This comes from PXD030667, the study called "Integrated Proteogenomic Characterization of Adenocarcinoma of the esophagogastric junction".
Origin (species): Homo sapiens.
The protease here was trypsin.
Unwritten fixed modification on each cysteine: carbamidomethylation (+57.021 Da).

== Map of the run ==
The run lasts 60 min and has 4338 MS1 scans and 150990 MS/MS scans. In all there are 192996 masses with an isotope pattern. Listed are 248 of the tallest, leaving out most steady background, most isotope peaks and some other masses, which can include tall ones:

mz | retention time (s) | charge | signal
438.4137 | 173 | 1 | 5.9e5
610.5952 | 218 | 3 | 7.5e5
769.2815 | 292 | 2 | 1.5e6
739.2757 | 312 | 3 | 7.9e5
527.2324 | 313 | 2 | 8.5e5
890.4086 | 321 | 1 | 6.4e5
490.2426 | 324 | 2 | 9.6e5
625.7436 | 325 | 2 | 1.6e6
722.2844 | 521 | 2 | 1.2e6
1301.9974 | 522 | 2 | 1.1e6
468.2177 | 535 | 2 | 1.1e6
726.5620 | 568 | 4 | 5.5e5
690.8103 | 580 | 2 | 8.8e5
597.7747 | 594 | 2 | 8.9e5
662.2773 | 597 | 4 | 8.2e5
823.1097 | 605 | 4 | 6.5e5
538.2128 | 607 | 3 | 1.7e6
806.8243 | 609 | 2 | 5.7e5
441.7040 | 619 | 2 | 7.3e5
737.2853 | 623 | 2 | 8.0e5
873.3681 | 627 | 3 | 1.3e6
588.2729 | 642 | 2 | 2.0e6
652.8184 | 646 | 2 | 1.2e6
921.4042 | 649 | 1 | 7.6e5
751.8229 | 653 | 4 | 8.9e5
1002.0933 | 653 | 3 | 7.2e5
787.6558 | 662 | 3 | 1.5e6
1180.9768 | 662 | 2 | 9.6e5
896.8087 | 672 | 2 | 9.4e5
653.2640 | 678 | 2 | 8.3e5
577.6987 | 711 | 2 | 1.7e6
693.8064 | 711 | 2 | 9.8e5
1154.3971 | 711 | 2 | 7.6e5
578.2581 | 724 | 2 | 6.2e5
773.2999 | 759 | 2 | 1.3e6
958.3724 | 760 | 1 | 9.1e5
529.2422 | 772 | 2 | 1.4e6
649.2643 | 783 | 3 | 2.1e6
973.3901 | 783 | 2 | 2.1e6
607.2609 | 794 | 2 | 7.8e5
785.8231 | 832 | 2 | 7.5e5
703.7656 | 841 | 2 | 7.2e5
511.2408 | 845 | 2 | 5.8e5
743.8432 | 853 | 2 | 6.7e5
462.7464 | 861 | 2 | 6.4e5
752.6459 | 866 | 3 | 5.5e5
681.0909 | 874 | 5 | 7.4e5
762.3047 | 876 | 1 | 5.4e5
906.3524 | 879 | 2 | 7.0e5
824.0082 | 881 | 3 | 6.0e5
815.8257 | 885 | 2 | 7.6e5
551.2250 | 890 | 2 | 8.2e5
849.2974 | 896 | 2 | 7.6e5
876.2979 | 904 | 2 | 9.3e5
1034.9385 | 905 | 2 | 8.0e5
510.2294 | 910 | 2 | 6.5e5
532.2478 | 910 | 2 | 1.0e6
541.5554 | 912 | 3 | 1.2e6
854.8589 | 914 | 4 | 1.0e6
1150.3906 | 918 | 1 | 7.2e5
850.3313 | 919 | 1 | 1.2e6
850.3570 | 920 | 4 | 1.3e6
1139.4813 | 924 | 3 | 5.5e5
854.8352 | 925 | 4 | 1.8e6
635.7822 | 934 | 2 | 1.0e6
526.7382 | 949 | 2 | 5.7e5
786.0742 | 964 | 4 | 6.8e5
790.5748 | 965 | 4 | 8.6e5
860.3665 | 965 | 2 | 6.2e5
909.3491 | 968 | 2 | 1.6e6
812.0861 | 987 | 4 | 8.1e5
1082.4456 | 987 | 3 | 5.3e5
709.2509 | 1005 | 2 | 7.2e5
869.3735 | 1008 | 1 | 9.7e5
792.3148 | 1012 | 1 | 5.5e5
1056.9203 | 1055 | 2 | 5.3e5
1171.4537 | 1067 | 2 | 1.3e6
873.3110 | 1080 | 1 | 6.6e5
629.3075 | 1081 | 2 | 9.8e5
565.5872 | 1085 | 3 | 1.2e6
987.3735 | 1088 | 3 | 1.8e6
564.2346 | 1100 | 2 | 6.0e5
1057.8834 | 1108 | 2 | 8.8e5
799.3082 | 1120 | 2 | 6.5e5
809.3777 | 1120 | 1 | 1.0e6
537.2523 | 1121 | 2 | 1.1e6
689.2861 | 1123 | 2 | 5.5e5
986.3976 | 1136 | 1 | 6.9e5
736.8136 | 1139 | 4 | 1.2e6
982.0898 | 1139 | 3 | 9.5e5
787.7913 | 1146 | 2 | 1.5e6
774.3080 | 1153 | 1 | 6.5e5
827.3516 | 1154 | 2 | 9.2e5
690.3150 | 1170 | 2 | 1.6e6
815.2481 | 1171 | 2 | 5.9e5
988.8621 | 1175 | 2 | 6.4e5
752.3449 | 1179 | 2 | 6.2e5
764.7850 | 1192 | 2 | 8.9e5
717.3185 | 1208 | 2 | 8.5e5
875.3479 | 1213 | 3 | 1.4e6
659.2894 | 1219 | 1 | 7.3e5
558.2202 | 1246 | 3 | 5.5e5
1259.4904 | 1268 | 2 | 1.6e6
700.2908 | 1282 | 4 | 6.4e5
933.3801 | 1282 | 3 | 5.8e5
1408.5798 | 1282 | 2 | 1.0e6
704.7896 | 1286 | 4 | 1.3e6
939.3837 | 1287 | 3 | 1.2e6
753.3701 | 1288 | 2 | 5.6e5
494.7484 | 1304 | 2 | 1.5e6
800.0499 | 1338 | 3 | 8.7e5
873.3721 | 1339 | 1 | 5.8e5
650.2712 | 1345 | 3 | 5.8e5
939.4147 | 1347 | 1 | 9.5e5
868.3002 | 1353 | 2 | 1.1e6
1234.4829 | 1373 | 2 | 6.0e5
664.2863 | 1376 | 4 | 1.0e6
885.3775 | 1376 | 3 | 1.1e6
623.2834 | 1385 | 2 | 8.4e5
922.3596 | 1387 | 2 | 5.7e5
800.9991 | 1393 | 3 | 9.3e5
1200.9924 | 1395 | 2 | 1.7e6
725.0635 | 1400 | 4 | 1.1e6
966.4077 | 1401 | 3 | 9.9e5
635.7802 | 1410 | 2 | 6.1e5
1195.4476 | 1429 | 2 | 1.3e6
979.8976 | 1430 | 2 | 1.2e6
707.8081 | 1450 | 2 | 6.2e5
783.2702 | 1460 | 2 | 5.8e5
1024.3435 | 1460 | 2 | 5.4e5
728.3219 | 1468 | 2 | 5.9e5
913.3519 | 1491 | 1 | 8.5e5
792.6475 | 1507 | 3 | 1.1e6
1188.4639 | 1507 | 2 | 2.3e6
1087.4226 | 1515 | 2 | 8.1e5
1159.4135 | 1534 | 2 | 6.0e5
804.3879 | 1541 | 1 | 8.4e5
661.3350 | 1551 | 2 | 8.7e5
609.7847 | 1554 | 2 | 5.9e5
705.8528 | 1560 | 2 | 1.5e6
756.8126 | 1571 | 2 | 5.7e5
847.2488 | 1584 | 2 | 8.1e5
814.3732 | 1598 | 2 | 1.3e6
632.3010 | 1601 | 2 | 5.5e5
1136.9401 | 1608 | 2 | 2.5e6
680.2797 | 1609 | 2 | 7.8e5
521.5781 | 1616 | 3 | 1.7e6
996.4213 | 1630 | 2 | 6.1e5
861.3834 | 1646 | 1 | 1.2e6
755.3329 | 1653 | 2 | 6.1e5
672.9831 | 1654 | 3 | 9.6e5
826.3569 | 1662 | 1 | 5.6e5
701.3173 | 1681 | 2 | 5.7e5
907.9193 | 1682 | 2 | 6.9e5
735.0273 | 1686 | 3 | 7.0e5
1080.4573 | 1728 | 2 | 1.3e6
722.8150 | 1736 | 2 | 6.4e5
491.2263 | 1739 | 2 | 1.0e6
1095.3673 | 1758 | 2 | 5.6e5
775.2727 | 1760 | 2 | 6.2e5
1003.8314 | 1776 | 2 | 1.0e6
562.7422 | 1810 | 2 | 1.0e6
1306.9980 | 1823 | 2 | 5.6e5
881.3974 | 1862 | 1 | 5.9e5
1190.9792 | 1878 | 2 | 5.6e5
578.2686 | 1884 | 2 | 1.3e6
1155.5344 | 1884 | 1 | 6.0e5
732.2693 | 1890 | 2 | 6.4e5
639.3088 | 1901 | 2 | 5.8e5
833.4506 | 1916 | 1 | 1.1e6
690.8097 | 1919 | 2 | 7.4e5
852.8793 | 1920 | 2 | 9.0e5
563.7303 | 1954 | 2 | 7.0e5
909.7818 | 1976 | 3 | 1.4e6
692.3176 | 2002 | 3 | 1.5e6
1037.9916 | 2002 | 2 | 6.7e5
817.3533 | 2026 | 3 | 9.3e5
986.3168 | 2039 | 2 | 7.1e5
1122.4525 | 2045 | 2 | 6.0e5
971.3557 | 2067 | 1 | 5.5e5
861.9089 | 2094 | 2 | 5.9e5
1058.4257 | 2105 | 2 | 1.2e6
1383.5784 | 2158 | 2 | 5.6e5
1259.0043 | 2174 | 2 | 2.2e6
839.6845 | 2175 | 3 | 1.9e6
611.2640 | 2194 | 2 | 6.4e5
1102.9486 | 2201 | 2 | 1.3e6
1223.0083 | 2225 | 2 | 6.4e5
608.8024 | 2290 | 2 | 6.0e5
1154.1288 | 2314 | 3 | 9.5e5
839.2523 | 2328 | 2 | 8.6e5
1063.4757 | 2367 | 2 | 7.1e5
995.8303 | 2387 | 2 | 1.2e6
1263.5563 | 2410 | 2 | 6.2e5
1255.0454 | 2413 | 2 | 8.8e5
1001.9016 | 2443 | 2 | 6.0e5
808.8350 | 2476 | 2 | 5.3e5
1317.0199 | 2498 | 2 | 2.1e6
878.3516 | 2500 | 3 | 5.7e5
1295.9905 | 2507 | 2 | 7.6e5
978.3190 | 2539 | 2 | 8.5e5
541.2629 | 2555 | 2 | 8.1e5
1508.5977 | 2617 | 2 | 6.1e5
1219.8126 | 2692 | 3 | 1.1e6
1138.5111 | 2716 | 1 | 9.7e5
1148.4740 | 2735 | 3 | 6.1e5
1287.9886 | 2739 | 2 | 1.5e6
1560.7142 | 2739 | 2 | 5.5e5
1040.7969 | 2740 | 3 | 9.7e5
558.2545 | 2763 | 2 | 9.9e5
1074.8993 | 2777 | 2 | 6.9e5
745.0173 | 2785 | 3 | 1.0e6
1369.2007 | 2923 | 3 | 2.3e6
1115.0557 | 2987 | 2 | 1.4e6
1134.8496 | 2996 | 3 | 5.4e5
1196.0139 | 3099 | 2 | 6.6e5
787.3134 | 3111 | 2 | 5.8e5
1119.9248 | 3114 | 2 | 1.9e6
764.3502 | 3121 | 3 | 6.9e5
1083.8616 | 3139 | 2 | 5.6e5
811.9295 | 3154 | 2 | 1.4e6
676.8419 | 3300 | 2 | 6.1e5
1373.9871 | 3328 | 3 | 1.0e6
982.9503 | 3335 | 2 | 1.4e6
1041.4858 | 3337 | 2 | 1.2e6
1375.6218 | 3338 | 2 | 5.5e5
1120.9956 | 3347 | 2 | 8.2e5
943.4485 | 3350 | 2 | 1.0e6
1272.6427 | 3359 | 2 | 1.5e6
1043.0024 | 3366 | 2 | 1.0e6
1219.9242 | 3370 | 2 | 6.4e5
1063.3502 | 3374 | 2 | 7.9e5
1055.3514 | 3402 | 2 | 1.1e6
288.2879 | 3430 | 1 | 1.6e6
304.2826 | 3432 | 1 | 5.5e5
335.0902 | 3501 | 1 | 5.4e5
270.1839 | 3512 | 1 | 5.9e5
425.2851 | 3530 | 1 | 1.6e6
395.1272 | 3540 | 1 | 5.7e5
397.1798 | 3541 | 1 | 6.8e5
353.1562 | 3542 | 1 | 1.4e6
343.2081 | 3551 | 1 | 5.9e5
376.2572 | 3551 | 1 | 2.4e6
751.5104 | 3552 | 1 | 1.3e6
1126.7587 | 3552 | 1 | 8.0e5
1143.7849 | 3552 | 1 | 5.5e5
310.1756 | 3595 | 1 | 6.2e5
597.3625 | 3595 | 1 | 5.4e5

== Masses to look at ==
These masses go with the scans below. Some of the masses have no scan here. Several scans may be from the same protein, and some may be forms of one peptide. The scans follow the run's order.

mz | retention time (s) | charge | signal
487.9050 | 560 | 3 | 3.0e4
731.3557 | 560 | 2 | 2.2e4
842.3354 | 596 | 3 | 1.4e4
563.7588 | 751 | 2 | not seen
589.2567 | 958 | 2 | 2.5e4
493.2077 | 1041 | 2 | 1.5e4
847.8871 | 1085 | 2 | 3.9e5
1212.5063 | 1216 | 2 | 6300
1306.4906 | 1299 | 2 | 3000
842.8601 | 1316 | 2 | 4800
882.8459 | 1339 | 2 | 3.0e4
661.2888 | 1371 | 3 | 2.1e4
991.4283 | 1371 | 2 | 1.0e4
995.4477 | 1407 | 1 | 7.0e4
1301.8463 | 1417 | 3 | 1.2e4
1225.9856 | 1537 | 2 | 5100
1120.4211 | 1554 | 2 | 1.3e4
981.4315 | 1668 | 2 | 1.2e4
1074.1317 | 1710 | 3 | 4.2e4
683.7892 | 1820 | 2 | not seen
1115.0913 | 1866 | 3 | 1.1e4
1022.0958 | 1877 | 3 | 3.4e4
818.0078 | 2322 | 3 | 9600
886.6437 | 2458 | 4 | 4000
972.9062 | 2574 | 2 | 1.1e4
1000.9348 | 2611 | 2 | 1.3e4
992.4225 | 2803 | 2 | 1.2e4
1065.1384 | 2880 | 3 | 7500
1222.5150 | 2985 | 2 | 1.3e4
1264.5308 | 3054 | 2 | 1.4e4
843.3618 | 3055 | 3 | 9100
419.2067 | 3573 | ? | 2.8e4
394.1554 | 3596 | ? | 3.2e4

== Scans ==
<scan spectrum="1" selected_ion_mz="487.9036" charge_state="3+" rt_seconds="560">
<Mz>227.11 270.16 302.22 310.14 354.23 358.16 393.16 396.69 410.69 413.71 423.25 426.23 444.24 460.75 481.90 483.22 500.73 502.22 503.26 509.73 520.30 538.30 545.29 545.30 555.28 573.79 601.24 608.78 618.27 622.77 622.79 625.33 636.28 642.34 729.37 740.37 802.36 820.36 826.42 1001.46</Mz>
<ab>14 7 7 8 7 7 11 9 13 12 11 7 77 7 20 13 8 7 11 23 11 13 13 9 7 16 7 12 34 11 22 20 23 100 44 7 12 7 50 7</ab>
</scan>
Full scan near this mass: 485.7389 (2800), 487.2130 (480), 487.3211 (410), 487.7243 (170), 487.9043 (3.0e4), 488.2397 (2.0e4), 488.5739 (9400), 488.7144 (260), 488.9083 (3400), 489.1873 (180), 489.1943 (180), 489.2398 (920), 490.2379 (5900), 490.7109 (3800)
Ion assignments:
ion	m/z
y4	444.24
y5	545.29
y6	642.34
y7	729.37
y8	826.42
y8²⁺	413.71
b5	636.28
b7	820.36
b7²⁺	410.69
b9²⁺	509.73
b11²⁺	622.79
y4-H2O	426.23
b3-H3PO4	354.23
b5-H3PO4	538.30
b5-H2O	618.27
b6-H2O²⁺	358.16
b7-H2O	802.36
b9-H3PO4²⁺	460.75
b9-H2O²⁺	500.73
b11-H3PO4²⁺	573.79
parent-H2O³⁺	481.90
Suggested sequence: KRS(+79.97)PSPSPTPEAK
Confidence in the match: 0.95
Could also be: none close

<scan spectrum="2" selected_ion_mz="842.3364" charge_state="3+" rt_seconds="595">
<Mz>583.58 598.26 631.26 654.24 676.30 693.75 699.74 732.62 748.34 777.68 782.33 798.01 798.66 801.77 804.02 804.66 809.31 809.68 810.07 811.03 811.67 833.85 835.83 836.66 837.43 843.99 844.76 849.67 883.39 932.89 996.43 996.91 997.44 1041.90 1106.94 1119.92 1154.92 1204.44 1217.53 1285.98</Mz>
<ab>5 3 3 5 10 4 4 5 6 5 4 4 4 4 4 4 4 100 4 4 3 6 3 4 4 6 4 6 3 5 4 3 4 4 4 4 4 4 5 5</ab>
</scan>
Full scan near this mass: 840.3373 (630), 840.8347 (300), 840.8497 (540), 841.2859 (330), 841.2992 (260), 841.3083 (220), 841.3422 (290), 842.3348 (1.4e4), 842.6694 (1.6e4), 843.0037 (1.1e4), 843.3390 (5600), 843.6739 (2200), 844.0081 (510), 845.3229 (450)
Ion assignments:
ion	m/z
y7	748.34
y15²⁺	833.85
y16²⁺	883.39
y18²⁺	996.43
b12²⁺	699.74
y20-NH3²⁺	1106.94
b17-H3PO4²⁺	932.89
parent-H3PO4³⁺	809.68
parent-NH3³⁺	836.66
Suggested sequence: KS(+79.97)AS(+79.97)PEVSEGHENQHGQESEAK
Confidence in the match: 0.80
Could also be: KSAS(+79.97)PEVS(+79.97)EGHENQHGQESEAK, 0.05
The fragments leave the site open.

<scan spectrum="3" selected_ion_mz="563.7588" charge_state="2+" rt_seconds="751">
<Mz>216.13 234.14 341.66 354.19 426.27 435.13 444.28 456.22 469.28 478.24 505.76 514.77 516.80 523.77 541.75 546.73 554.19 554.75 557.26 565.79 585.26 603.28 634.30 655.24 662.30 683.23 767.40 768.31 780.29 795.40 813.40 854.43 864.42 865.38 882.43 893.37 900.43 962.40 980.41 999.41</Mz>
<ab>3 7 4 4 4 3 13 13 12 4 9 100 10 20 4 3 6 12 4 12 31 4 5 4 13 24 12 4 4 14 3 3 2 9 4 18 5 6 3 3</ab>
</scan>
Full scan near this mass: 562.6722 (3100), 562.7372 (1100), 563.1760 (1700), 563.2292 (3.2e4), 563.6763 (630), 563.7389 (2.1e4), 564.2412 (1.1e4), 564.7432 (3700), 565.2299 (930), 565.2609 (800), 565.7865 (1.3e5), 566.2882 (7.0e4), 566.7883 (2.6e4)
Ion assignments:
ion	m/z
y2	234.14
y4	444.28
b4	554.19
b5	683.23
b6	780.29
b7	893.37
b8	980.41
y2-H2O	216.13
y4-H2O	426.27
b4-H3PO4	456.22
b5-H3PO4	585.26
b6-H3PO4²⁺	341.66
b7-H3PO4	795.40
b8-H3PO4	882.43
b8-H2O	962.40
a5	655.24
a7	865.38
parent-H3PO4²⁺	514.77
parent-H2O²⁺	554.75
Suggested sequence: TRES(+79.97)EPLSK
Confidence in the match: 0.85
Could also be: T(+79.97)RESEPLSK, 0.15
The fragments leave the site open.

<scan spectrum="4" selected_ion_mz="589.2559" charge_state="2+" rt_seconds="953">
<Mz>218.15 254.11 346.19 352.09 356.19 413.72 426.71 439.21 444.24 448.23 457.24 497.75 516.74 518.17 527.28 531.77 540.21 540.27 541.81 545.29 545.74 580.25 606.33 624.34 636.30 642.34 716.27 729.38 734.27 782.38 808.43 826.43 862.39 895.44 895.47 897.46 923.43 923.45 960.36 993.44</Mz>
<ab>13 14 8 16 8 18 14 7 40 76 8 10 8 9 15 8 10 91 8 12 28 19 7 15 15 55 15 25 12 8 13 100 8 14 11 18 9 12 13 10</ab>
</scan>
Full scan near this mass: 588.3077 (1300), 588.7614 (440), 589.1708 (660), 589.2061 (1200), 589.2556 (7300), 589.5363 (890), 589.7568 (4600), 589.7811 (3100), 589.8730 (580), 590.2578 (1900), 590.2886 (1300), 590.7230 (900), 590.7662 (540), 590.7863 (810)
Against scan 1, this peptide measures about 284.19 Da lighter. Recurring here: scan 1's y4, y5, y6, y7, y8 and y8²⁺. Moved by the same mass: that scan's b5 to 352.09 (b3 here).
Ion assignments:
ion	m/z
y2	218.15
y4	444.24
y5	545.29
y6	642.34
y7	729.38
y8	826.43
y8²⁺	413.72
y9	993.44
y10²⁺	545.74
b3	352.09
b7	734.27
b9	960.36
y5-H2O	527.28
y6-H2O	624.34
y7-H2O²⁺	356.19
y8-H2O	808.43
y9-H3PO4	895.44
y9-H3PO4²⁺	448.23
b3-H3PO4	254.11
b5-H2O	518.17
b7-H3PO4	636.30
b7-H2O	716.27
b9-H3PO4	862.39
parent-H3PO4²⁺	540.27
parent-H2O²⁺	580.25
Suggested sequence: SPS(+79.97)PSPTPEAK
Confidence in the match: 0.98
Could also be: none close

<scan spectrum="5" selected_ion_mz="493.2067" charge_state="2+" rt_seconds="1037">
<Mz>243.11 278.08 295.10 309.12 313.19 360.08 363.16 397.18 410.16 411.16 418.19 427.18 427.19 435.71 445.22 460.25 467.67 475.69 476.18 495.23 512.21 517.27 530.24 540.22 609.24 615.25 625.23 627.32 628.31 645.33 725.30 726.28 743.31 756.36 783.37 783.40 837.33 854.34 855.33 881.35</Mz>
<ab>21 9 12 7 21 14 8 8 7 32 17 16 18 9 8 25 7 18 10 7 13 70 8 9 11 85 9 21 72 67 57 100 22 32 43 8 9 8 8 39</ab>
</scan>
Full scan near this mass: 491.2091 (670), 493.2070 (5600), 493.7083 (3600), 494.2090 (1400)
Ion assignments:
ion	m/z
y3	411.16
y5	615.25
y6	743.31
b2	243.11
y3-H3PO4	313.19
y4-H3PO4	460.25
y4-H2O	540.22
y5-H3PO4	517.27
y6-H3PO4	645.33
y6-H2O	725.30
y6-NH3	726.28
y6-H2O²⁺	363.16
y7-NH3	854.34
y7-H2O²⁺	427.18
Suggested sequence: NQQGFS(+79.97)PK
Confidence in the match: 0.99
Could also be: none close

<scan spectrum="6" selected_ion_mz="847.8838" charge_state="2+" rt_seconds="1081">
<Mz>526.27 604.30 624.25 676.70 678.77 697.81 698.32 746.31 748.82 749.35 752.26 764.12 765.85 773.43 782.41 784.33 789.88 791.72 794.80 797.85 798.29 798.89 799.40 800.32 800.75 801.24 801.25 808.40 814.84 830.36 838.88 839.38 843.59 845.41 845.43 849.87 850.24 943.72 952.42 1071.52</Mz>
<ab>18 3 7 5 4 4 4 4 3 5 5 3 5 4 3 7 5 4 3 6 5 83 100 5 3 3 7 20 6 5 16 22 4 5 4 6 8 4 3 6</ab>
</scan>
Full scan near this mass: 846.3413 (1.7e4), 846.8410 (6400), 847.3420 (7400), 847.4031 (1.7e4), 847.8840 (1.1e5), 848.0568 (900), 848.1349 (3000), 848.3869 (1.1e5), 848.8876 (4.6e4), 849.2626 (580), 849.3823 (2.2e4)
Ion assignments: no ion series assigned
Suggested sequence: unidentified

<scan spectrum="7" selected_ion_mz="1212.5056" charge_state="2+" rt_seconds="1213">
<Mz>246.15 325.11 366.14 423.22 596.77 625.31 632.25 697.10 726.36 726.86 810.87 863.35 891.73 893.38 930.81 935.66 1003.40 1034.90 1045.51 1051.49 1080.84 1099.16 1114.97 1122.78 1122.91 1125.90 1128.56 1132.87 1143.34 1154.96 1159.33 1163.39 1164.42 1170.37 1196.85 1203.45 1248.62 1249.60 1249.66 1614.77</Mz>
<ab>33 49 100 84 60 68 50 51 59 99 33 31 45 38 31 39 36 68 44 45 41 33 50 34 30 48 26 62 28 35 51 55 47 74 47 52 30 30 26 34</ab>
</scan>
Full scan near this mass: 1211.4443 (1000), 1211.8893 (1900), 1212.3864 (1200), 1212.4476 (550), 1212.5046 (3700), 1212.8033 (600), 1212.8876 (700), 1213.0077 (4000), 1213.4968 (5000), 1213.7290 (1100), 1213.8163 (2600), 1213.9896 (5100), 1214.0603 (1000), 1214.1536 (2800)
Ion assignments: no ion series assigned
Suggested sequence: unknown

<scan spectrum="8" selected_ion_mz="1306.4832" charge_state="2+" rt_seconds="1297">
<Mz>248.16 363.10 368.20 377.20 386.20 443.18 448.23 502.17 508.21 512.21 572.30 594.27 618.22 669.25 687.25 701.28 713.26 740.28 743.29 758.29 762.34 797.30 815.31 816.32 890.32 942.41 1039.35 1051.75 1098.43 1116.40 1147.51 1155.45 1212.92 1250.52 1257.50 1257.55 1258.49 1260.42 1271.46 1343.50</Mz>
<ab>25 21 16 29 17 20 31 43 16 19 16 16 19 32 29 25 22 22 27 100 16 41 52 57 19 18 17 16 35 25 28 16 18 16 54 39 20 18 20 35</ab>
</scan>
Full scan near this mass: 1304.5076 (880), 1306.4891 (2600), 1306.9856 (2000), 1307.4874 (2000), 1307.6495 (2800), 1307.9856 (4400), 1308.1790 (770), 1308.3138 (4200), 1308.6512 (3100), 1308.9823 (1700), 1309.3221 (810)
Ion assignments:
ion	m/z
y2	248.16
y3	377.20
y4	448.23
y6	743.29
y9	1116.40
b8	687.25
b9	758.29
b10	815.31
b13	1098.43
b14	1155.45
y16-H2O²⁺	890.32
b9-H2O	740.28
b10-H2O	797.30
parent-H3PO4²⁺	1257.50
Suggested sequence: GGAAGEDEAGGPEGDPEEEDS(+79.97)QAETK
Confidence in the match: 0.90
Could also be: none close

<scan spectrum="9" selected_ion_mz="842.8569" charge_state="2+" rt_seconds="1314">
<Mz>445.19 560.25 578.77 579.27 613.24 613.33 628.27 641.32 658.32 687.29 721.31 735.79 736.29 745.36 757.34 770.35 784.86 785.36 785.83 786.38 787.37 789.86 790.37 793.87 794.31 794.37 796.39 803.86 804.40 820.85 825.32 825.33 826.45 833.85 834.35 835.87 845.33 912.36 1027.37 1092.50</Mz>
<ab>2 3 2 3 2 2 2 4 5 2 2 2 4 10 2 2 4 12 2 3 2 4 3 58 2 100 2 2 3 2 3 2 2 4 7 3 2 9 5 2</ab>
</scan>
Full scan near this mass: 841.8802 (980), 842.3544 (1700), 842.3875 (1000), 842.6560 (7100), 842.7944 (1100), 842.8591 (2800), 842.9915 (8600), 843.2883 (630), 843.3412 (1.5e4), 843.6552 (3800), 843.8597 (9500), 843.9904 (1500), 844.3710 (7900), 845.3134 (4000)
Ion assignments:
ion	m/z
y4	613.24
y6	825.32
y7	912.36
y12²⁺	735.79
b5	560.25
y10-H3PO4²⁺	578.77
b6-H2O	641.32
parent-H3PO4²⁺	793.87
parent-H2O²⁺	833.85
parent-NH3²⁺	834.35
int TDEV	445.19
y10-H3PO4²⁺ isotope	579.27
parent-H3PO4²⁺ isotope	794.37
Suggested sequence: TLTDEVNSPDS(+79.97)DRR
Confidence in the match: 0.50
Could also be: TLTDEVNS(+79.97)PDSDRR, 0.40
The fragments leave the site open.

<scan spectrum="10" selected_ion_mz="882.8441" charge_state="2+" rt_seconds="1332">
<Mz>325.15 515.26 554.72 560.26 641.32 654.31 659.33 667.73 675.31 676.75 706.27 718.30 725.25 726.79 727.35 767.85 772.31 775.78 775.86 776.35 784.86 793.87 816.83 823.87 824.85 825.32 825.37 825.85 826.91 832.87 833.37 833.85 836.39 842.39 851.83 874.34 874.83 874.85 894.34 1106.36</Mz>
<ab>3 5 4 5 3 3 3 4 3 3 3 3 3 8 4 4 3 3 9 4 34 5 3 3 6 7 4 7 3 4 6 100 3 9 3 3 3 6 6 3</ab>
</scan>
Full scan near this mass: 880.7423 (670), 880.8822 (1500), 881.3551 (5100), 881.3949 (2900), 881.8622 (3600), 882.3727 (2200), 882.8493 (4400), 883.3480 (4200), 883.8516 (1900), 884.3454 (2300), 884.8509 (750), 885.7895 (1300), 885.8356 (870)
Ion assignments:
ion	m/z
y6	825.32
y8	1106.36
y10²⁺	667.73
y11²⁺	725.25
y12²⁺	775.78
b5	560.26
b6	659.33
y4-H3PO4	515.26
y6-H3PO4	727.35
y7-H3PO4	894.34
y12-H3PO4²⁺	726.79
b6-H2O	641.32
b8-H3PO4	842.39
parent-H3PO4²⁺	833.85
parent-NH3²⁺	874.34
parent-NH3²⁺ isotope	874.85
Suggested sequence: TLTDEVNS(+79.97)PDS(+79.97)DRR
Confidence in the match: 0.99
Could also be: none close

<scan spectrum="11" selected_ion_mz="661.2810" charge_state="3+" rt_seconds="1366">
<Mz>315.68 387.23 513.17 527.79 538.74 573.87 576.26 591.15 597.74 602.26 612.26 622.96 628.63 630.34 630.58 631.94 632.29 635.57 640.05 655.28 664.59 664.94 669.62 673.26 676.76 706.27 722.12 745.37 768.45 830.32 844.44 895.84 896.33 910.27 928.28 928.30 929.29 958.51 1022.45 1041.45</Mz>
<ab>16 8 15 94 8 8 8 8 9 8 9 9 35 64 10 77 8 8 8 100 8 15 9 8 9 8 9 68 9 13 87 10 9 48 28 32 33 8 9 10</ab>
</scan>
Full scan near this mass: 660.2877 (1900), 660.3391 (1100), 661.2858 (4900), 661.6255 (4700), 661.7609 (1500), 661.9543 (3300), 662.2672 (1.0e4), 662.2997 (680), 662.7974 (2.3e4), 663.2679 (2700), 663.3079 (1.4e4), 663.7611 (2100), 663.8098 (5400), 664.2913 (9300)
Ion assignments:
ion	m/z
y5	630.34
y5²⁺	315.68
y6	745.37
y7	844.44
y9²⁺	527.79
b8	928.30
b9²⁺	513.17
b12²⁺	676.76
b8-H3PO4	830.32
b8-H2O	910.27
parent-H3PO4³⁺	628.63
parent-H2O³⁺	655.28
Suggested sequence: ESEKS(+79.97)DGDPIVDPEKEK
Confidence in the match: 0.55
Could also be: ES(+79.97)EKSDGDPIVDPEKEK, 0.35
The fragments leave the site open.

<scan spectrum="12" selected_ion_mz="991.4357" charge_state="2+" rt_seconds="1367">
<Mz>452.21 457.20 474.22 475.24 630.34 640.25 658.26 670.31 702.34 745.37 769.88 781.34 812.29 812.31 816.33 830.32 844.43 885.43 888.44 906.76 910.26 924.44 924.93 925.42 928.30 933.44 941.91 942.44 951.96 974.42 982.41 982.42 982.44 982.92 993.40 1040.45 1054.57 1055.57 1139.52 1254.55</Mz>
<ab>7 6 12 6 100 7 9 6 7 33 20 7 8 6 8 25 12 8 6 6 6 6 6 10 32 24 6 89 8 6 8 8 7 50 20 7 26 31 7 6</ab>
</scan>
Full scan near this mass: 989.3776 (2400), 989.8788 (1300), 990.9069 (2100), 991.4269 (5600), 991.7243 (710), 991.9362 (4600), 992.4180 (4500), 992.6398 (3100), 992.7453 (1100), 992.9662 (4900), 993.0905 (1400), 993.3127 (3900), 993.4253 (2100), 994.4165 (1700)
Ion assignments:
ion	m/z
y5	630.34
y6	745.37
y7	844.43
y9	1054.57
b4	474.22
b8	928.30
y14-H3PO4²⁺	769.88
b6-H3PO4	658.26
b8-H3PO4	830.32
b8-H2O	910.26
b10-H3PO4	1040.45
b11-H3PO4	1139.52
b12-H3PO4	1254.55
parent-H3PO4²⁺	942.44
parent-H2O²⁺	982.42
parent-NH3²⁺	982.92
y9 isotope	1055.57
Suggested sequence: ESEKS(+79.97)DGDPIVDPEKEK
Confidence in the match: 0.90
Could also be: none close

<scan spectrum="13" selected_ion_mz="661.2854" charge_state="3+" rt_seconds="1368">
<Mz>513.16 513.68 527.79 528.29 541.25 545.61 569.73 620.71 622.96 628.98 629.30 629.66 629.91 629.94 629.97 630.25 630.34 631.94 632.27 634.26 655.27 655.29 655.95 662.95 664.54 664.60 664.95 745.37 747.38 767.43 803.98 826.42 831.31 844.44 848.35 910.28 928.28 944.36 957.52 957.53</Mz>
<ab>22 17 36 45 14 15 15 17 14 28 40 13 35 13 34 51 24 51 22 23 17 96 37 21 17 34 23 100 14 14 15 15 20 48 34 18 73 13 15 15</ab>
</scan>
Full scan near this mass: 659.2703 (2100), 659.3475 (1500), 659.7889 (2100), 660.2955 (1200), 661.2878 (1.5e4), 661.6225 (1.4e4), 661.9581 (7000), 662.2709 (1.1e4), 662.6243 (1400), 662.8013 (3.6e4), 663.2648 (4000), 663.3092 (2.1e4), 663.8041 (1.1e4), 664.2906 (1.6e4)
Same neutral mass as scan 12, at another charge and at about the same time. The peaks in common include that scan's b8, y5, y6 and y7.
Ion assignments:
ion	m/z
y5	630.34
y6	745.37
y7	844.44
y8	957.52
y9²⁺	527.79
b8	928.28
b10²⁺	569.73
y7-H2O	826.42
b8-H2O	910.28
parent-H2O³⁺	655.29
y9²⁺ isotope	528.29
Suggested sequence: ESEKS(+79.97)DGDPIVDPEKEK
Confidence in the match: 0.55
Could also be: ES(+79.97)EKSDGDPIVDPEKEK, 0.35
The fragments leave the site open.

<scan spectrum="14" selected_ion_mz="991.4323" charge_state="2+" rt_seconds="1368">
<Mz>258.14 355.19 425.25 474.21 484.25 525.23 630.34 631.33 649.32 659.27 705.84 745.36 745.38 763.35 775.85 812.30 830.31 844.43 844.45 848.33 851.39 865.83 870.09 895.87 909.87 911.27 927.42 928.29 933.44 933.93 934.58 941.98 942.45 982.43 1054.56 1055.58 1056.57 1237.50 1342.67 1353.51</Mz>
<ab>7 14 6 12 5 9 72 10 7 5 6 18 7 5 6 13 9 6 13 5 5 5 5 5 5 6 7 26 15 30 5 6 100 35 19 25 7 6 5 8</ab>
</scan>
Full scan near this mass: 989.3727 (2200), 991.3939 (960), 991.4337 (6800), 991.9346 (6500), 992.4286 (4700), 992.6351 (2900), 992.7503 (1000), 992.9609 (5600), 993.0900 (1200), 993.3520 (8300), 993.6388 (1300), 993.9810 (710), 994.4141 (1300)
The same precursor as scan 12 and at about the same time. The peaks in common include that scan's b4, b8, y5, y6, y7 and y9.
Ion assignments:
ion	m/z
y5	630.34
y6	745.38
y7	844.45
y9	1054.56
b4	474.21
b8	928.29
b11	1237.50
y2-H2O	258.14
y13-H3PO4²⁺	705.84
b8-H3PO4	830.31
b8-NH3	911.27
b16-NH3²⁺	909.87
parent-H3PO4²⁺	942.45
parent-H2O²⁺	982.43
Suggested sequence: ESEKS(+79.97)DGDPIVDPEKEK
Confidence in the match: 0.90
Could also be: none close

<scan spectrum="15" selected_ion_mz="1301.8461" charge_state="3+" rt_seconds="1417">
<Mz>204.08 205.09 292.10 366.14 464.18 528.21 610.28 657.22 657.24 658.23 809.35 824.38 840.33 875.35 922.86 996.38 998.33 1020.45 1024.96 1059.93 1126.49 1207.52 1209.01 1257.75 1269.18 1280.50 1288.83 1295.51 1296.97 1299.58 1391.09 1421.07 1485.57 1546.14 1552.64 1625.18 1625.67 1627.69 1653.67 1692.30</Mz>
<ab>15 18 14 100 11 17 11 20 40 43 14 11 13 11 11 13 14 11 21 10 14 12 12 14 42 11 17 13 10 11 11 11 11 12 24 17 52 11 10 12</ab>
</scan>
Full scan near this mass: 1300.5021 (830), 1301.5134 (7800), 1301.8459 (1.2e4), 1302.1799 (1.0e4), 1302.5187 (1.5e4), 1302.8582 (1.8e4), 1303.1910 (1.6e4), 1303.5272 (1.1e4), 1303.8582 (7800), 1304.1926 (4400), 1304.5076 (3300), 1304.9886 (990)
Ion assignments:
ion	m/z
y19²⁺	1059.93
b5	464.18
y29-H2O²⁺	1653.67
parent-H2O³⁺	1295.51
Suggested sequence: GGTM(+15.99)TDLDEQEDESMETTGKDEDENSTGNKGEQT(+79.97)K selected as M+1
Confidence in the match: 0.20
Could also be: GGTM(+15.99)TDLDEQEDESMETTGKDEDENS(+79.97)TGNKGEQTK selected as M+1, 0.15; GGTM(+15.99)TDLDEQEDESMETTGKDEDENST(+79.97)GNKGEQTK selected as M+1, 0.05; GGTM(+15.99)TDLDEQEDES(+79.97)METTGKDEDENSTGNKGEQTK selected as M+1, 0.05
The fragments leave the site open.

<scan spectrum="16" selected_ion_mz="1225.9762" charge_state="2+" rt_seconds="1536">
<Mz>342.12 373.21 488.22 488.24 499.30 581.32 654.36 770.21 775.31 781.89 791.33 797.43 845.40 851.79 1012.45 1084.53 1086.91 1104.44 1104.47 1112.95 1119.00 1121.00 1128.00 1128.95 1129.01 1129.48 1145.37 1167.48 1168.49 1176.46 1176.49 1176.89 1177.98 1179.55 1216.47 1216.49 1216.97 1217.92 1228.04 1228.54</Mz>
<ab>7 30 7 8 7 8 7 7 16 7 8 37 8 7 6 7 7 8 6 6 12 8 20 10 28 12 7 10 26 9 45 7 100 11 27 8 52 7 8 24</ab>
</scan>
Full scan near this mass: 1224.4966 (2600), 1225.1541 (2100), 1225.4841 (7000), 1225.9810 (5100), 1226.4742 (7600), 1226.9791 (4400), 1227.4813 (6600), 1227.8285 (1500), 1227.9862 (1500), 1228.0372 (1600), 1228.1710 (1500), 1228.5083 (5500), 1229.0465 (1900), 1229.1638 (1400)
Ion assignments:
ion	m/z
y3	373.21
y4	488.24
y7	797.43
y10	1084.53
b7	775.31
parent-H3PO4²⁺	1176.49
parent-H2O²⁺	1216.47
parent-NH3²⁺	1216.97
Suggested sequence: EGDSEKES(+79.97)EKS(+79.97)DGDPIVDPEK selected as M+1
Confidence in the match: 0.75
Could also be: none close

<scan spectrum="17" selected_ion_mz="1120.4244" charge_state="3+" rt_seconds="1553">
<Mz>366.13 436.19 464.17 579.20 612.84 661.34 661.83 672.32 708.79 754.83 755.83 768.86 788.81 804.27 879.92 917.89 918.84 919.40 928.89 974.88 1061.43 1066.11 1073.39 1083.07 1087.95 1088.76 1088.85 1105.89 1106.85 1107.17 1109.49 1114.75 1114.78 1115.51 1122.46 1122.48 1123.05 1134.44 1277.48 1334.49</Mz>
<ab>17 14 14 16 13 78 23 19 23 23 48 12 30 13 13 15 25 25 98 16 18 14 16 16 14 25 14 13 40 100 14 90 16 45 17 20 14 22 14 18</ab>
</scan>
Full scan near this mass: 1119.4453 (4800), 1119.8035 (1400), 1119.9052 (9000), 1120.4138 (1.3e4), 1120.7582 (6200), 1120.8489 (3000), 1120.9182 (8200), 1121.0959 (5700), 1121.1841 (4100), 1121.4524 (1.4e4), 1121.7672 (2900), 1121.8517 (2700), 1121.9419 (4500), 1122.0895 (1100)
Ion assignments:
ion	m/z
y9	1073.39
y23²⁺	1334.49
b5	464.17
b6	579.20
a5	436.19
parent-NH3³⁺	1114.75
Suggested sequence: GGTM(+15.99)TDLDEQEDESMETTGKDEDENS(+79.97)TGNK
Confidence in the match: 0.40
Could also be: GGTM(+15.99)TDLDEQEDESMETTGKDEDENST(+79.97)GNK, 0.15
The fragments leave the site open.

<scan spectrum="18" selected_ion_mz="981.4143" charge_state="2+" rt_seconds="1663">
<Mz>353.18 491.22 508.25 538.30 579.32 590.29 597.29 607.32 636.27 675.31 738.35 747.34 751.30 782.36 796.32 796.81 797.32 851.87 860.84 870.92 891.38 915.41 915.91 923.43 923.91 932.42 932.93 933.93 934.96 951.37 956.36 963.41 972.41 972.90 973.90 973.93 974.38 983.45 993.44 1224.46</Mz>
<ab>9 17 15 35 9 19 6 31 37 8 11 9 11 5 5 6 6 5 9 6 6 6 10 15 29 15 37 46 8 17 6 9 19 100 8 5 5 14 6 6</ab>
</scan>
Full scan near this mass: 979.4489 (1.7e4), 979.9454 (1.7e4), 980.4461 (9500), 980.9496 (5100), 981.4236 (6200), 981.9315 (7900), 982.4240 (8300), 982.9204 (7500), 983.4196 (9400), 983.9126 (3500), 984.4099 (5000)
Ion assignments:
ion	m/z
y5	636.27
y6	751.30
y8	951.37
y11	1224.46
y14²⁺	796.32
y15²⁺	860.84
b4	508.25
b5	607.32
b6	738.35
y5-H3PO4	538.30
y7-H3PO4	782.36
y14-H3PO4²⁺	747.34
b3-H2O	353.18
b4-NH3	491.22
b5-NH3	590.29
b9-H2O	993.44
a5	579.32
parent-H3PO4²⁺	932.42
parent-H2O²⁺	972.41
parent-NH3²⁺	972.90
Suggested sequence: QLEHVMDSAAEDPQS(+79.97)PK
Confidence in the match: 0.99
Could also be: none close

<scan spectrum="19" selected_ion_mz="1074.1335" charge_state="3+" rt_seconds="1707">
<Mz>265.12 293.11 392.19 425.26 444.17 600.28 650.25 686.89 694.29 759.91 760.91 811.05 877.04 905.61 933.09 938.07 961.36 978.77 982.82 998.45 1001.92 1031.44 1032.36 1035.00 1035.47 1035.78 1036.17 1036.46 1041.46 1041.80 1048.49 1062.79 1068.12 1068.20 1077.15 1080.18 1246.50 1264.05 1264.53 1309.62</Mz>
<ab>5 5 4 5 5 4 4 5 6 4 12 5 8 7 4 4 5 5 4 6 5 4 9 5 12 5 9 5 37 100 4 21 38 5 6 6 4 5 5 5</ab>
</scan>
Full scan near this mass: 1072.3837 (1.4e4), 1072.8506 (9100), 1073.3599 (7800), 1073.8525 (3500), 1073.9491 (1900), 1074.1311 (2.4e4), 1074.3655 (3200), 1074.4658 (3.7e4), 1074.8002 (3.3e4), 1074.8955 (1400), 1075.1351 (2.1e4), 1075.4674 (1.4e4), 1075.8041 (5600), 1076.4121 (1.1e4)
Ion assignments:
ion	m/z
y3	425.26
y12²⁺	759.91
y20²⁺	1264.05
b2	293.11
b3	392.19
b17-H3PO4²⁺	1001.92
a2	265.12
parent-H3PO4³⁺	1041.46
parent-H3PO4³⁺ isotope	1041.80
Suggested sequence: EYVNSTS(+79.97)EESHDEDEIRPVQQQDLHR
Confidence in the match: 0.25
Could also be: EYVNSTSEES(+79.97)HDEDEIRPVQQQDLHR, 0.25; EYVNS(+79.97)TSEESHDEDEIRPVQQQDLHR, 0.05
The fragments leave the site open.

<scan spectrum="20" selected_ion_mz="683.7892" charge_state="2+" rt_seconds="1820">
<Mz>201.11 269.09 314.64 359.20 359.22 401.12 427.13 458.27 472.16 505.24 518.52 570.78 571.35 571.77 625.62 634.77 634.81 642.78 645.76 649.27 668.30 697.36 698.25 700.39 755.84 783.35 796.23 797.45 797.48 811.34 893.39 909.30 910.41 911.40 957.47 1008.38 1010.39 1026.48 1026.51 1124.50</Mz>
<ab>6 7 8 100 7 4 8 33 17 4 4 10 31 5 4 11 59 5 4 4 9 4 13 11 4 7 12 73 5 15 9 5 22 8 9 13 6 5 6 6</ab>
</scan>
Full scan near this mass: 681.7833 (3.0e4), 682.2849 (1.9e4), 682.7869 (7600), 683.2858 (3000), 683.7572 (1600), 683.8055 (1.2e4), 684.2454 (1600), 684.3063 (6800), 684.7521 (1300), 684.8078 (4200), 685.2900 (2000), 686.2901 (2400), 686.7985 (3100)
Ion assignments:
ion	m/z
y3	359.20
y4	458.27
y5	571.35
y6	700.39
y7	797.45
y8	957.47
y9	1124.50
b7	796.23
b8	909.30
b9	1008.38
y9-H3PO4	1026.51
y10-H3PO4²⁺	570.78
b5-H3PO4	472.16
b7-H3PO4	698.25
b8-H3PO4	811.34
b9-H3PO4	910.41
parent-H3PO4²⁺	634.81
Suggested sequence: AGNS(+79.97)CPELVPSR
Confidence in the match: 0.99
Could also be: none close

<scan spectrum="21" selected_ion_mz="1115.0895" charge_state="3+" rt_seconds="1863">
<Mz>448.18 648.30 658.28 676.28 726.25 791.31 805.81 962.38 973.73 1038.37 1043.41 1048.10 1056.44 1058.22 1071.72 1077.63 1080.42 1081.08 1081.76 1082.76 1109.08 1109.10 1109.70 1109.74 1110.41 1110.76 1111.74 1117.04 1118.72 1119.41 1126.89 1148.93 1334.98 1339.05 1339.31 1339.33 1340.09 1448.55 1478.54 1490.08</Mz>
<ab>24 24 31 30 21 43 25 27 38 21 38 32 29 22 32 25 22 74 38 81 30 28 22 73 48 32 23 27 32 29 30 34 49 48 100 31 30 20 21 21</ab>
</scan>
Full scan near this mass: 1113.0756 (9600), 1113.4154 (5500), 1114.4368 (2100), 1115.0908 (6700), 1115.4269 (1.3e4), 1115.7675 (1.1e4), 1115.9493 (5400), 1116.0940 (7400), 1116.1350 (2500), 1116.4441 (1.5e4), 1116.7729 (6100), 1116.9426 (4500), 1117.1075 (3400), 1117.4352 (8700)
Ion assignments:
ion	m/z
y25²⁺	1448.55
b5	448.18
b7	676.28
b8	791.31
y26-H2O²⁺	1490.08
b7-H2O	658.28
a7	648.30
parent-H2O³⁺	1109.10
Suggested sequence: GGTMTDLDEQEDESMETTGKDEDENS(+79.97)TGNK
Confidence in the match: 0.35
Could also be: GGTMTDLDEQEDESMETTGKDEDENST(+79.97)GNK, 0.10
The fragments leave the site open.

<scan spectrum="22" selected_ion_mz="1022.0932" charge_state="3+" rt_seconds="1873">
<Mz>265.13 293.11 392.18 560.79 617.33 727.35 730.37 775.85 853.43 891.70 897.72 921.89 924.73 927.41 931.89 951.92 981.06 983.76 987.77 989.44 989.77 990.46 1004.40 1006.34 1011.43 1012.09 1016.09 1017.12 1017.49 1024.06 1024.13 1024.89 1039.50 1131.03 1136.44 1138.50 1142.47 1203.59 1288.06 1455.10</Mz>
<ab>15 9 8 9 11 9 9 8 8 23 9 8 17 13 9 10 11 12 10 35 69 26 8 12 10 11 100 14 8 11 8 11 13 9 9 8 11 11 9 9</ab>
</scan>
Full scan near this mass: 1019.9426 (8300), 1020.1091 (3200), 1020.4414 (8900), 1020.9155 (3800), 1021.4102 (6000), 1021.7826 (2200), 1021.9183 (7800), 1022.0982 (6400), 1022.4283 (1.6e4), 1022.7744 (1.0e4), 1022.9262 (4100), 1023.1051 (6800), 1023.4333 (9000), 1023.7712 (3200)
Ion assignments:
ion	m/z
y9²⁺	560.79
y10²⁺	617.33
y18²⁺	1142.47
y22³⁺	891.70
y23³⁺	924.73
b2	293.11
b3	392.18
b24²⁺	1455.10
y22-H3PO4²⁺	1288.06
parent-H3PO4³⁺	989.44
parent-H2O³⁺	1016.09
parent-H3PO4³⁺ isotope	989.77
Suggested sequence: EYVNSTSEES(+79.97)HDEDEIRPVQQQDLH
Confidence in the match: 0.60
Could also be: EYVNS(+79.97)TSEESHDEDEIRPVQQQDLH, 0.10; EYVNSTS(+79.97)EESHDEDEIRPVQQQDLH, 0.10
The fragments leave the site open.

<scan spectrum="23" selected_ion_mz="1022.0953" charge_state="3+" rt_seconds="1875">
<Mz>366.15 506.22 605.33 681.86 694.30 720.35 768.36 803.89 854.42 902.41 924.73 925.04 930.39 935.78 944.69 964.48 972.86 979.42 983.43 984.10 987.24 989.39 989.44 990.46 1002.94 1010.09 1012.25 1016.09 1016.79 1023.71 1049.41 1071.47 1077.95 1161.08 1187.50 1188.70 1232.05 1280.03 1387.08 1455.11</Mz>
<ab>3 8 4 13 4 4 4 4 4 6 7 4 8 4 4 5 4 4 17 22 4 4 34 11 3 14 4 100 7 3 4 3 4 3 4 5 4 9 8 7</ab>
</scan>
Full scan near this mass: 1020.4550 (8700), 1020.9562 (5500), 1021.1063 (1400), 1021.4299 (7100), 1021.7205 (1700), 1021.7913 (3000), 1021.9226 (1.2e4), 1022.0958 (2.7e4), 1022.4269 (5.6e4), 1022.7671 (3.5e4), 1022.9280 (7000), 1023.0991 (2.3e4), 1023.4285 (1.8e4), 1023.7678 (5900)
Ion assignments:
ion	m/z
y6	768.36
y8	964.48
y11²⁺	681.86
y13²⁺	803.89
y17²⁺	1077.95
y21²⁺	1280.03
y23³⁺	924.73
b4	506.22
b6	694.30
b16²⁺	972.86
b24²⁺	1455.11
parent-H3PO4³⁺	989.44
parent-H2O³⁺	1016.09
Suggested sequence: EYVNSTSEES(+79.97)HDEDEIRPVQQQDLH
Confidence in the match: 0.80
Could also be: EYVNSTS(+79.97)EESHDEDEIRPVQQQDLH, 0.05
The fragments leave the site open.

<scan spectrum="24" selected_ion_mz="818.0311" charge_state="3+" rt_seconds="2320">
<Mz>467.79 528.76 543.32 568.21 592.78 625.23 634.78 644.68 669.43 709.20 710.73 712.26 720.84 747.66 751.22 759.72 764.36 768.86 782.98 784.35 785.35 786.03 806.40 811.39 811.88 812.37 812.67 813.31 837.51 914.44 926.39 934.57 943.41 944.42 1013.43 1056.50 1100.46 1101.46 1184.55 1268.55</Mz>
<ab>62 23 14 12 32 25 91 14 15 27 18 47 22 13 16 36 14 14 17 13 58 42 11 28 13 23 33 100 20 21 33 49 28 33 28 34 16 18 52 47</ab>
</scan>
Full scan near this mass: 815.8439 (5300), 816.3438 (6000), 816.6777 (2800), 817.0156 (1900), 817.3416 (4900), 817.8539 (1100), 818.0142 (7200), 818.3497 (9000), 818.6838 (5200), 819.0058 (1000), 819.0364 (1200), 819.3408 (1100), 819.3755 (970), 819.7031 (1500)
Ion assignments:
ion	m/z
y4	568.21
y5	625.23
y6	712.26
y7	813.31
y8	926.39
y9	1013.43
y10	1100.46
y12	1268.55
y12²⁺	634.78
b8	943.41
b9	1056.50
b9²⁺	528.76
b10	1184.55
b10²⁺	592.78
b17²⁺	914.44
b15-H2O²⁺	811.39
b15-NH3²⁺	811.88
parent-NH3³⁺	812.37
b8 isotope	944.42
y10 isotope	1101.46
Suggested sequence: LYHPDSTELQPASSLTSGS(+79.97)PER
Confidence in the match: 0.90
Could also be: none close

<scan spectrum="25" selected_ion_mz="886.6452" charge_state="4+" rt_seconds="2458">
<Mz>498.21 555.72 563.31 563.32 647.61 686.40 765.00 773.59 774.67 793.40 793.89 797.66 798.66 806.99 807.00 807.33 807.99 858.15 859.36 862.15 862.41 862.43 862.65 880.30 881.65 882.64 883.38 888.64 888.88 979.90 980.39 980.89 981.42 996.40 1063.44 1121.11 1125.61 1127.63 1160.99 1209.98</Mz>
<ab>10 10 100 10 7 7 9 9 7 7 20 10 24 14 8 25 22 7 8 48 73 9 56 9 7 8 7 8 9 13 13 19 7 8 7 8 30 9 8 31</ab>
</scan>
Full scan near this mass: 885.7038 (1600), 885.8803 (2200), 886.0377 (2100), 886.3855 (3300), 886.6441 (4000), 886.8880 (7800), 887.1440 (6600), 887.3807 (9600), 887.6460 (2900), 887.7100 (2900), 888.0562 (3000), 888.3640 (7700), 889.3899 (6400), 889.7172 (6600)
Ion assignments:
ion	m/z
y6	686.40
y10	1125.61
y10²⁺	563.31
y14²⁺	793.40
b8²⁺	498.21
b9²⁺	555.72
b16²⁺	979.90
b20²⁺	1209.98
b20³⁺	807.00
b25³⁺	996.40
b20-H3PO4²⁺	1160.99
parent-H3PO4⁴⁺	862.15
parent-H3PO4⁴⁺ isotope	862.41
parent-H3PO4⁴⁺ 2nd isotope	862.65
Suggested sequence: GHREEEQEDLTKDM(+15.99)DEPS(+79.97)PVPNVEEVTLPK
Confidence in the match: 0.60
Could also be: none close

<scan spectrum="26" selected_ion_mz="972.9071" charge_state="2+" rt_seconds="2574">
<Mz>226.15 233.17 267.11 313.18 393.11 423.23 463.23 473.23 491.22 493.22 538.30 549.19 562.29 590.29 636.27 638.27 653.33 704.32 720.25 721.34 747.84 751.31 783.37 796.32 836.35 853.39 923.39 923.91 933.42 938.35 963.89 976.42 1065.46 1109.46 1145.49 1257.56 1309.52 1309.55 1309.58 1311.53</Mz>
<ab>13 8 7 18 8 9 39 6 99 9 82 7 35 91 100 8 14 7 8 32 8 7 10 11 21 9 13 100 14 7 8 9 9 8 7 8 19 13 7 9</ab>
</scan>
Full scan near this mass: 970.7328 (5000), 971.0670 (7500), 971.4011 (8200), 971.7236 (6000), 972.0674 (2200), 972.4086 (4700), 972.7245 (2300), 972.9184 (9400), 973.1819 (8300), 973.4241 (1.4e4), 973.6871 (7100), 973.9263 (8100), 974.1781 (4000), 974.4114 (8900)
Against scan 18, this peptide measures about 17.01 Da lighter. The peaks in common include scan 18's y5, y6 and y14²⁺. Moved by the same mass: scan 18's b5 to 590.29, b6 to 721.34.
Ion assignments:
ion	m/z
y5	636.27
y6	751.31
y10	1109.46
y14²⁺	796.32
b4	491.22
b5	590.29
b6	721.34
b7	836.35
b8	923.39
b10	1065.46
b12	1309.52
y3-H3PO4	313.18
y5-H3PO4	538.30
y6-H3PO4	653.33
y8-H3PO4	853.39
y12-H3PO4	1257.56
b6-NH3	704.32
b9-H2O	976.42
a4	463.23
a5	562.29
parent-H3PO4²⁺	923.91
parent-H2O²⁺	963.89
int PQS(+79.97)	393.11
Suggested sequence: (-17.03)-QLEHVMDSAAEDPQS(+79.97)PK
Confidence in the match: 0.99
Could also be: none close

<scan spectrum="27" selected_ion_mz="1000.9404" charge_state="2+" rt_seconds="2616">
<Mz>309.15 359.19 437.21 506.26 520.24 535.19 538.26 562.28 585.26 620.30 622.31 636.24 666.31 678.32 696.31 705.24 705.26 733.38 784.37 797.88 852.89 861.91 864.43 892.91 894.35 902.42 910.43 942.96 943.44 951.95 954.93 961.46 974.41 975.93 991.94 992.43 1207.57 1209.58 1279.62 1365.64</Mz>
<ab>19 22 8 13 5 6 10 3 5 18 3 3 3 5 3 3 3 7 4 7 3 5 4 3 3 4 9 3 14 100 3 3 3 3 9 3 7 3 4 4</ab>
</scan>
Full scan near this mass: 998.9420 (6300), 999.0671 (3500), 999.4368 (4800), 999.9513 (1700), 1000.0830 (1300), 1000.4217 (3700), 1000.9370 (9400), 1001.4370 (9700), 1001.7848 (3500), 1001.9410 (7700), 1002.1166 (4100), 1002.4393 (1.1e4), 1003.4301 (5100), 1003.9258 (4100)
Ion assignments:
ion	m/z
y3	359.19
y4	506.26
y5	620.30
y6	733.38
y7	864.43
y10	1207.57
y12	1365.64
y14²⁺	797.88
y15²⁺	861.91
y16²⁺	910.43
b4	535.19
b5	636.24
y15-H2O²⁺	852.89
b3-H3PO4	309.15
b4-H3PO4	437.21
b5-H3PO4	538.26
b6-H2O	705.26
parent-H3PO4²⁺	951.95
parent-H2O²⁺	991.94
parent-NH3²⁺	992.43
Suggested sequence: T(+79.97)PQQTSASQQMLNFPDK
Confidence in the match: 0.99
Could also be: none close

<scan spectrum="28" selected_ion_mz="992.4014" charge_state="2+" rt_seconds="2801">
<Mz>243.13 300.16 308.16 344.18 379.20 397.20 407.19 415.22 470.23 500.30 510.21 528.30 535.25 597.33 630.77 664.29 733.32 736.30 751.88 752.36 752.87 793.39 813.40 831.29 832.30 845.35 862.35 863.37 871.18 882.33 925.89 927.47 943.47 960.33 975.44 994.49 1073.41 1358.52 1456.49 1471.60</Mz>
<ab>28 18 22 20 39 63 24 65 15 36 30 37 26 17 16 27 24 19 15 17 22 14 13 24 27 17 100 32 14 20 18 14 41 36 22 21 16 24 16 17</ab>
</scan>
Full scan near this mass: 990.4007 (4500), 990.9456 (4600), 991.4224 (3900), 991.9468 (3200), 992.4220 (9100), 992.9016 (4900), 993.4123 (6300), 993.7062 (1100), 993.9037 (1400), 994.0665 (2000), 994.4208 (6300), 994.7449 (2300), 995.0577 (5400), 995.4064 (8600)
Ion assignments:
ion	m/z
y3	407.19
y4	535.25
y5	664.29
y6	831.29
y7	960.33
y8	1073.41
y11	1456.49
b2	243.13
b3	344.18
b4	415.22
b5	528.30
y6-H3PO4	733.32
y7-H3PO4	862.35
y8-H3PO4	975.44
y11-H3PO4	1358.52
y12-H3PO4	1471.60
y12-H3PO4²⁺	736.30
b4-H2O	397.20
b8-H3PO4	813.40
a5	500.30
Suggested sequence: EITALS(+79.97)SEIES(+79.97)EQEMK
Confidence in the match: 0.90
Could also be: EITALSS(+79.97)EIES(+79.97)EQEMK, 0.10
The fragments leave the site open.

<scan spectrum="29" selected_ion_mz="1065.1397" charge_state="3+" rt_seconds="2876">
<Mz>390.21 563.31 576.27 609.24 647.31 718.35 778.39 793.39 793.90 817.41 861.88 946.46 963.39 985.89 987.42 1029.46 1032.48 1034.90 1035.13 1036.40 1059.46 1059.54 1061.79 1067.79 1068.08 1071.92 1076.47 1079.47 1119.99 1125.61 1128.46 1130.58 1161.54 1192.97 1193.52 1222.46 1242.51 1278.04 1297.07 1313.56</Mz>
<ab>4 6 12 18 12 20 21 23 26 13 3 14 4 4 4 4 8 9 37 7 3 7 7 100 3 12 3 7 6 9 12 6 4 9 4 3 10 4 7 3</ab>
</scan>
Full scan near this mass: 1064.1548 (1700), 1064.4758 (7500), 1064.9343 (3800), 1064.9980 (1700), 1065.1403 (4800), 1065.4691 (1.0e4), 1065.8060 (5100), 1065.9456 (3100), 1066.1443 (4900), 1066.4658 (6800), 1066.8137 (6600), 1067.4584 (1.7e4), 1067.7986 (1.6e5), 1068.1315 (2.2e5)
Ion assignments:
ion	m/z
y10	1125.61
y10²⁺	563.31
y14²⁺	793.39
b17²⁺	1034.90
b17-H3PO4²⁺	985.89
parent-H3PO4³⁺	1032.48
parent-NH3³⁺	1059.46
y14²⁺ isotope	793.90
Suggested sequence: EEEQEDLTKDM(+15.99)DEPS(+79.97)PVPNVEEVTLPK
Confidence in the match: 0.60
Could also be: none close

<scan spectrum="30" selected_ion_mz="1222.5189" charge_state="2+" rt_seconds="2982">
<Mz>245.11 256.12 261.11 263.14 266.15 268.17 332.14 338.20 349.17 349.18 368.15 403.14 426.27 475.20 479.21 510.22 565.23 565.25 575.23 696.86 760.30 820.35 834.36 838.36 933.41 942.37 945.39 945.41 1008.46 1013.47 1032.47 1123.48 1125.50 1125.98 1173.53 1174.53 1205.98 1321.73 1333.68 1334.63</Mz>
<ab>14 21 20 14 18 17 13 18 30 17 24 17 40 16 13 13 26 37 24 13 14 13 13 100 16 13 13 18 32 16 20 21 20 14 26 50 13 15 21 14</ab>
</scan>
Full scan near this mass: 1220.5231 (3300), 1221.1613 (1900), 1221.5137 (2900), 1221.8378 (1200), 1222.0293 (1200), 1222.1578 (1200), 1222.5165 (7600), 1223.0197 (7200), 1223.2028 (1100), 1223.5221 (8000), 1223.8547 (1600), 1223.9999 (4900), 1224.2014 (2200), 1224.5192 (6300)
Ion assignments:
ion	m/z
y3	349.17
y5	565.25
y7	838.36
y9	1008.46
y10	1123.48
b3	268.17
y2-NH3	245.11
y3-NH3	332.14
y7-H2O	820.35
parent-H3PO4²⁺	1173.53
Suggested sequence: APVSVSCGGES(+79.97)PLDGICLSESDK
Confidence in the match: 0.75
Could also be: APVSVS(+79.97)CGGESPLDGICLSESDK, 0.10; APVS(+79.97)VSCGGESPLDGICLSESDK, 0.05
The fragments leave the site open.

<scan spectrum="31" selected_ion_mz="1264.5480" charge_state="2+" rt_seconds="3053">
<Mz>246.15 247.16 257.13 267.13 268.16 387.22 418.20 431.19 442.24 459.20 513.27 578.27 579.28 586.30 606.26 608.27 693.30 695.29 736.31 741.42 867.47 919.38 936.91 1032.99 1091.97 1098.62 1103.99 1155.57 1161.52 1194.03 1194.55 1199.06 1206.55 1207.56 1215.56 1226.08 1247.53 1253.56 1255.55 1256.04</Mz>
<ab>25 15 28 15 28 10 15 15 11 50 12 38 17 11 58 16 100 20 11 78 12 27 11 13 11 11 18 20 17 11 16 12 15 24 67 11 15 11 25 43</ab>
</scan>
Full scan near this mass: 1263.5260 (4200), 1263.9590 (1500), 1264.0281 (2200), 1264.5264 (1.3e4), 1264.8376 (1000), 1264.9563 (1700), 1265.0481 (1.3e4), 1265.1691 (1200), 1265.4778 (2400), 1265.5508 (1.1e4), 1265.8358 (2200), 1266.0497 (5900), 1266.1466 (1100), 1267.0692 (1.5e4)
Ion assignments:
ion	m/z
y2	246.15
y4	418.20
y7	741.42
y19²⁺	1103.99
b4	459.20
b5	606.26
b6	693.30
b8	919.38
b10	1161.52
y5-H2O	513.27
a5	578.27
parent-H3PO4²⁺	1215.56
parent-H2O²⁺	1255.55
parent-NH3²⁺	1256.04
Suggested sequence: ASYHFSPEELDENTS(+79.97)PLLGDAR
Confidence in the match: 0.85
Could also be: none close

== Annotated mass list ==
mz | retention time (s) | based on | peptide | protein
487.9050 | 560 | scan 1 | KRS(+79.97)PSPSPTPEAK | SMARCC2
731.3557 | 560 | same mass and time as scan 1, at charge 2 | KRS(+79.97)PSPSPTPEAK | SMARCC2
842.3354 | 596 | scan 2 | KS(+79.97)AS(+79.97)PEVSEGHENQHGQESEAK (site uncertain) | RNASEH1
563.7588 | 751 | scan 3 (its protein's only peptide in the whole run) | TRES(+79.97)EPLSK (site uncertain) | SLC16A7 (rests on one peptide)
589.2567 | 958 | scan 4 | SPS(+79.97)PSPTPEAK | SMARCC2
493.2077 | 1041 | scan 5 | NQQGFS(+79.97)PK | KIF15
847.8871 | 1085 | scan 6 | unlabelled | -
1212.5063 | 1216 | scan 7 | unlabelled | -
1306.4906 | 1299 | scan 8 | GGAAGEDEAGGPEGDPEEEDS(+79.97)QAETK | TACC1
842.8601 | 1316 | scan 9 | TLTDEVNSPDS(+79.97)DRR (site uncertain) | SMARCC2
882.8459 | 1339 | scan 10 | TLTDEVNS(+79.97)PDS(+79.97)DRR | SMARCC2
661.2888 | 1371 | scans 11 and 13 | ESEKS(+79.97)DGDPIVDPEKEK (site uncertain) | SMARCC2
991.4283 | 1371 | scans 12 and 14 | ESEKS(+79.97)DGDPIVDPEKEK | SMARCC2
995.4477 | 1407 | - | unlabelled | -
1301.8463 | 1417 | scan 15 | GGTM(+15.99)TDLDEQEDESMETTGKDEDENSTGNKGEQT(+79.97)K selected as M+1 (only a guess) | SMARCC2, if the peptide is right
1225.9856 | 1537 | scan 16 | EGDSEKES(+79.97)EKS(+79.97)DGDPIVDPEK selected as M+1 (uncertain) | SMARCC2, if the peptide is right
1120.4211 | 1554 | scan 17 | GGTM(+15.99)TDLDEQEDESMETTGKDEDENS(+79.97)TGNK (only a guess) | SMARCC2, if the peptide is right
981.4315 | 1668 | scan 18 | QLEHVMDSAAEDPQS(+79.97)PK | KIF15
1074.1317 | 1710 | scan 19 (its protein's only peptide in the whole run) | EYVNSTS(+79.97)EESHDEDEIRPVQQQDLHR (only a guess) | ATAD1, if the peptide is right (rests on one peptide)
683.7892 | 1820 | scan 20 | AGNS(+79.97)CPELVPSR | TACC1
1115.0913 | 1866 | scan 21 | GGTMTDLDEQEDESMETTGKDEDENS(+79.97)TGNK (only a guess) | SMARCC2, if the peptide is right
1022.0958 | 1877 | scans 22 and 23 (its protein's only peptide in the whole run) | EYVNSTSEES(+79.97)HDEDEIRPVQQQDLH (site uncertain) | ATAD1 (rests on one peptide)
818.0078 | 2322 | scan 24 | LYHPDSTELQPASSLTSGS(+79.97)PER | LRIG1
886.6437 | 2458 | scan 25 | GHREEEQEDLTKDM(+15.99)DEPS(+79.97)PVPNVEEVTLPK (uncertain) | SMARCC2, if the peptide is right
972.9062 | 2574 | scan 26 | (-17.03)-QLEHVMDSAAEDPQS(+79.97)PK | KIF15
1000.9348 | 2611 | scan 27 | T(+79.97)PQQTSASQQMLNFPDK | SMARCC2
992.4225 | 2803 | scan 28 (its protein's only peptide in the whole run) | EITALS(+79.97)SEIES(+79.97)EQEMK (site uncertain) | BTN3A2 (rests on one peptide)
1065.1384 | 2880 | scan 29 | EEEQEDLTKDM(+15.99)DEPS(+79.97)PVPNVEEVTLPK (uncertain) | SMARCC2, if the peptide is right
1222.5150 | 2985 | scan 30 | APVSVSCGGES(+79.97)PLDGICLSESDK (site uncertain) | TACC1
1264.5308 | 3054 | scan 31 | ASYHFSPEELDENTS(+79.97)PLLGDAR | TACC1
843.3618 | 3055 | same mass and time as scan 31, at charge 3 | ASYHFSPEELDENTS(+79.97)PLLGDAR | TACC1
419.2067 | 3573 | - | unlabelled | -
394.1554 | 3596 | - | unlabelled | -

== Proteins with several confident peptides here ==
- Scans 1, 4, 9, 10, 11, 12, 13, 14 and 27: 5 peptides of SWI/SNF complex subunit SMARCC2 (SMARCC2, Q8TAQ2). These scans cover residues 276-289, 300-312, 548-564 and 809-825 of its 1214 residues. Scans 15, 16, 17, 21, 25 and 29 may belong here too.
- Scans 5, 18 and 26: 2 peptides of Kinesin-like protein KIF15 (KIF15, Q9NS87). These scans cover residues 563-570 and 1127-1143 of its 1388 residues.
- Scans 8, 20, 30 and 31: 4 peptides of Transforming acidic coiled-coil-containing protein 1 (TACC1, O75410). These scans cover residues 24-49, 215-226, 262-283 and 581-603 of its 805 residues.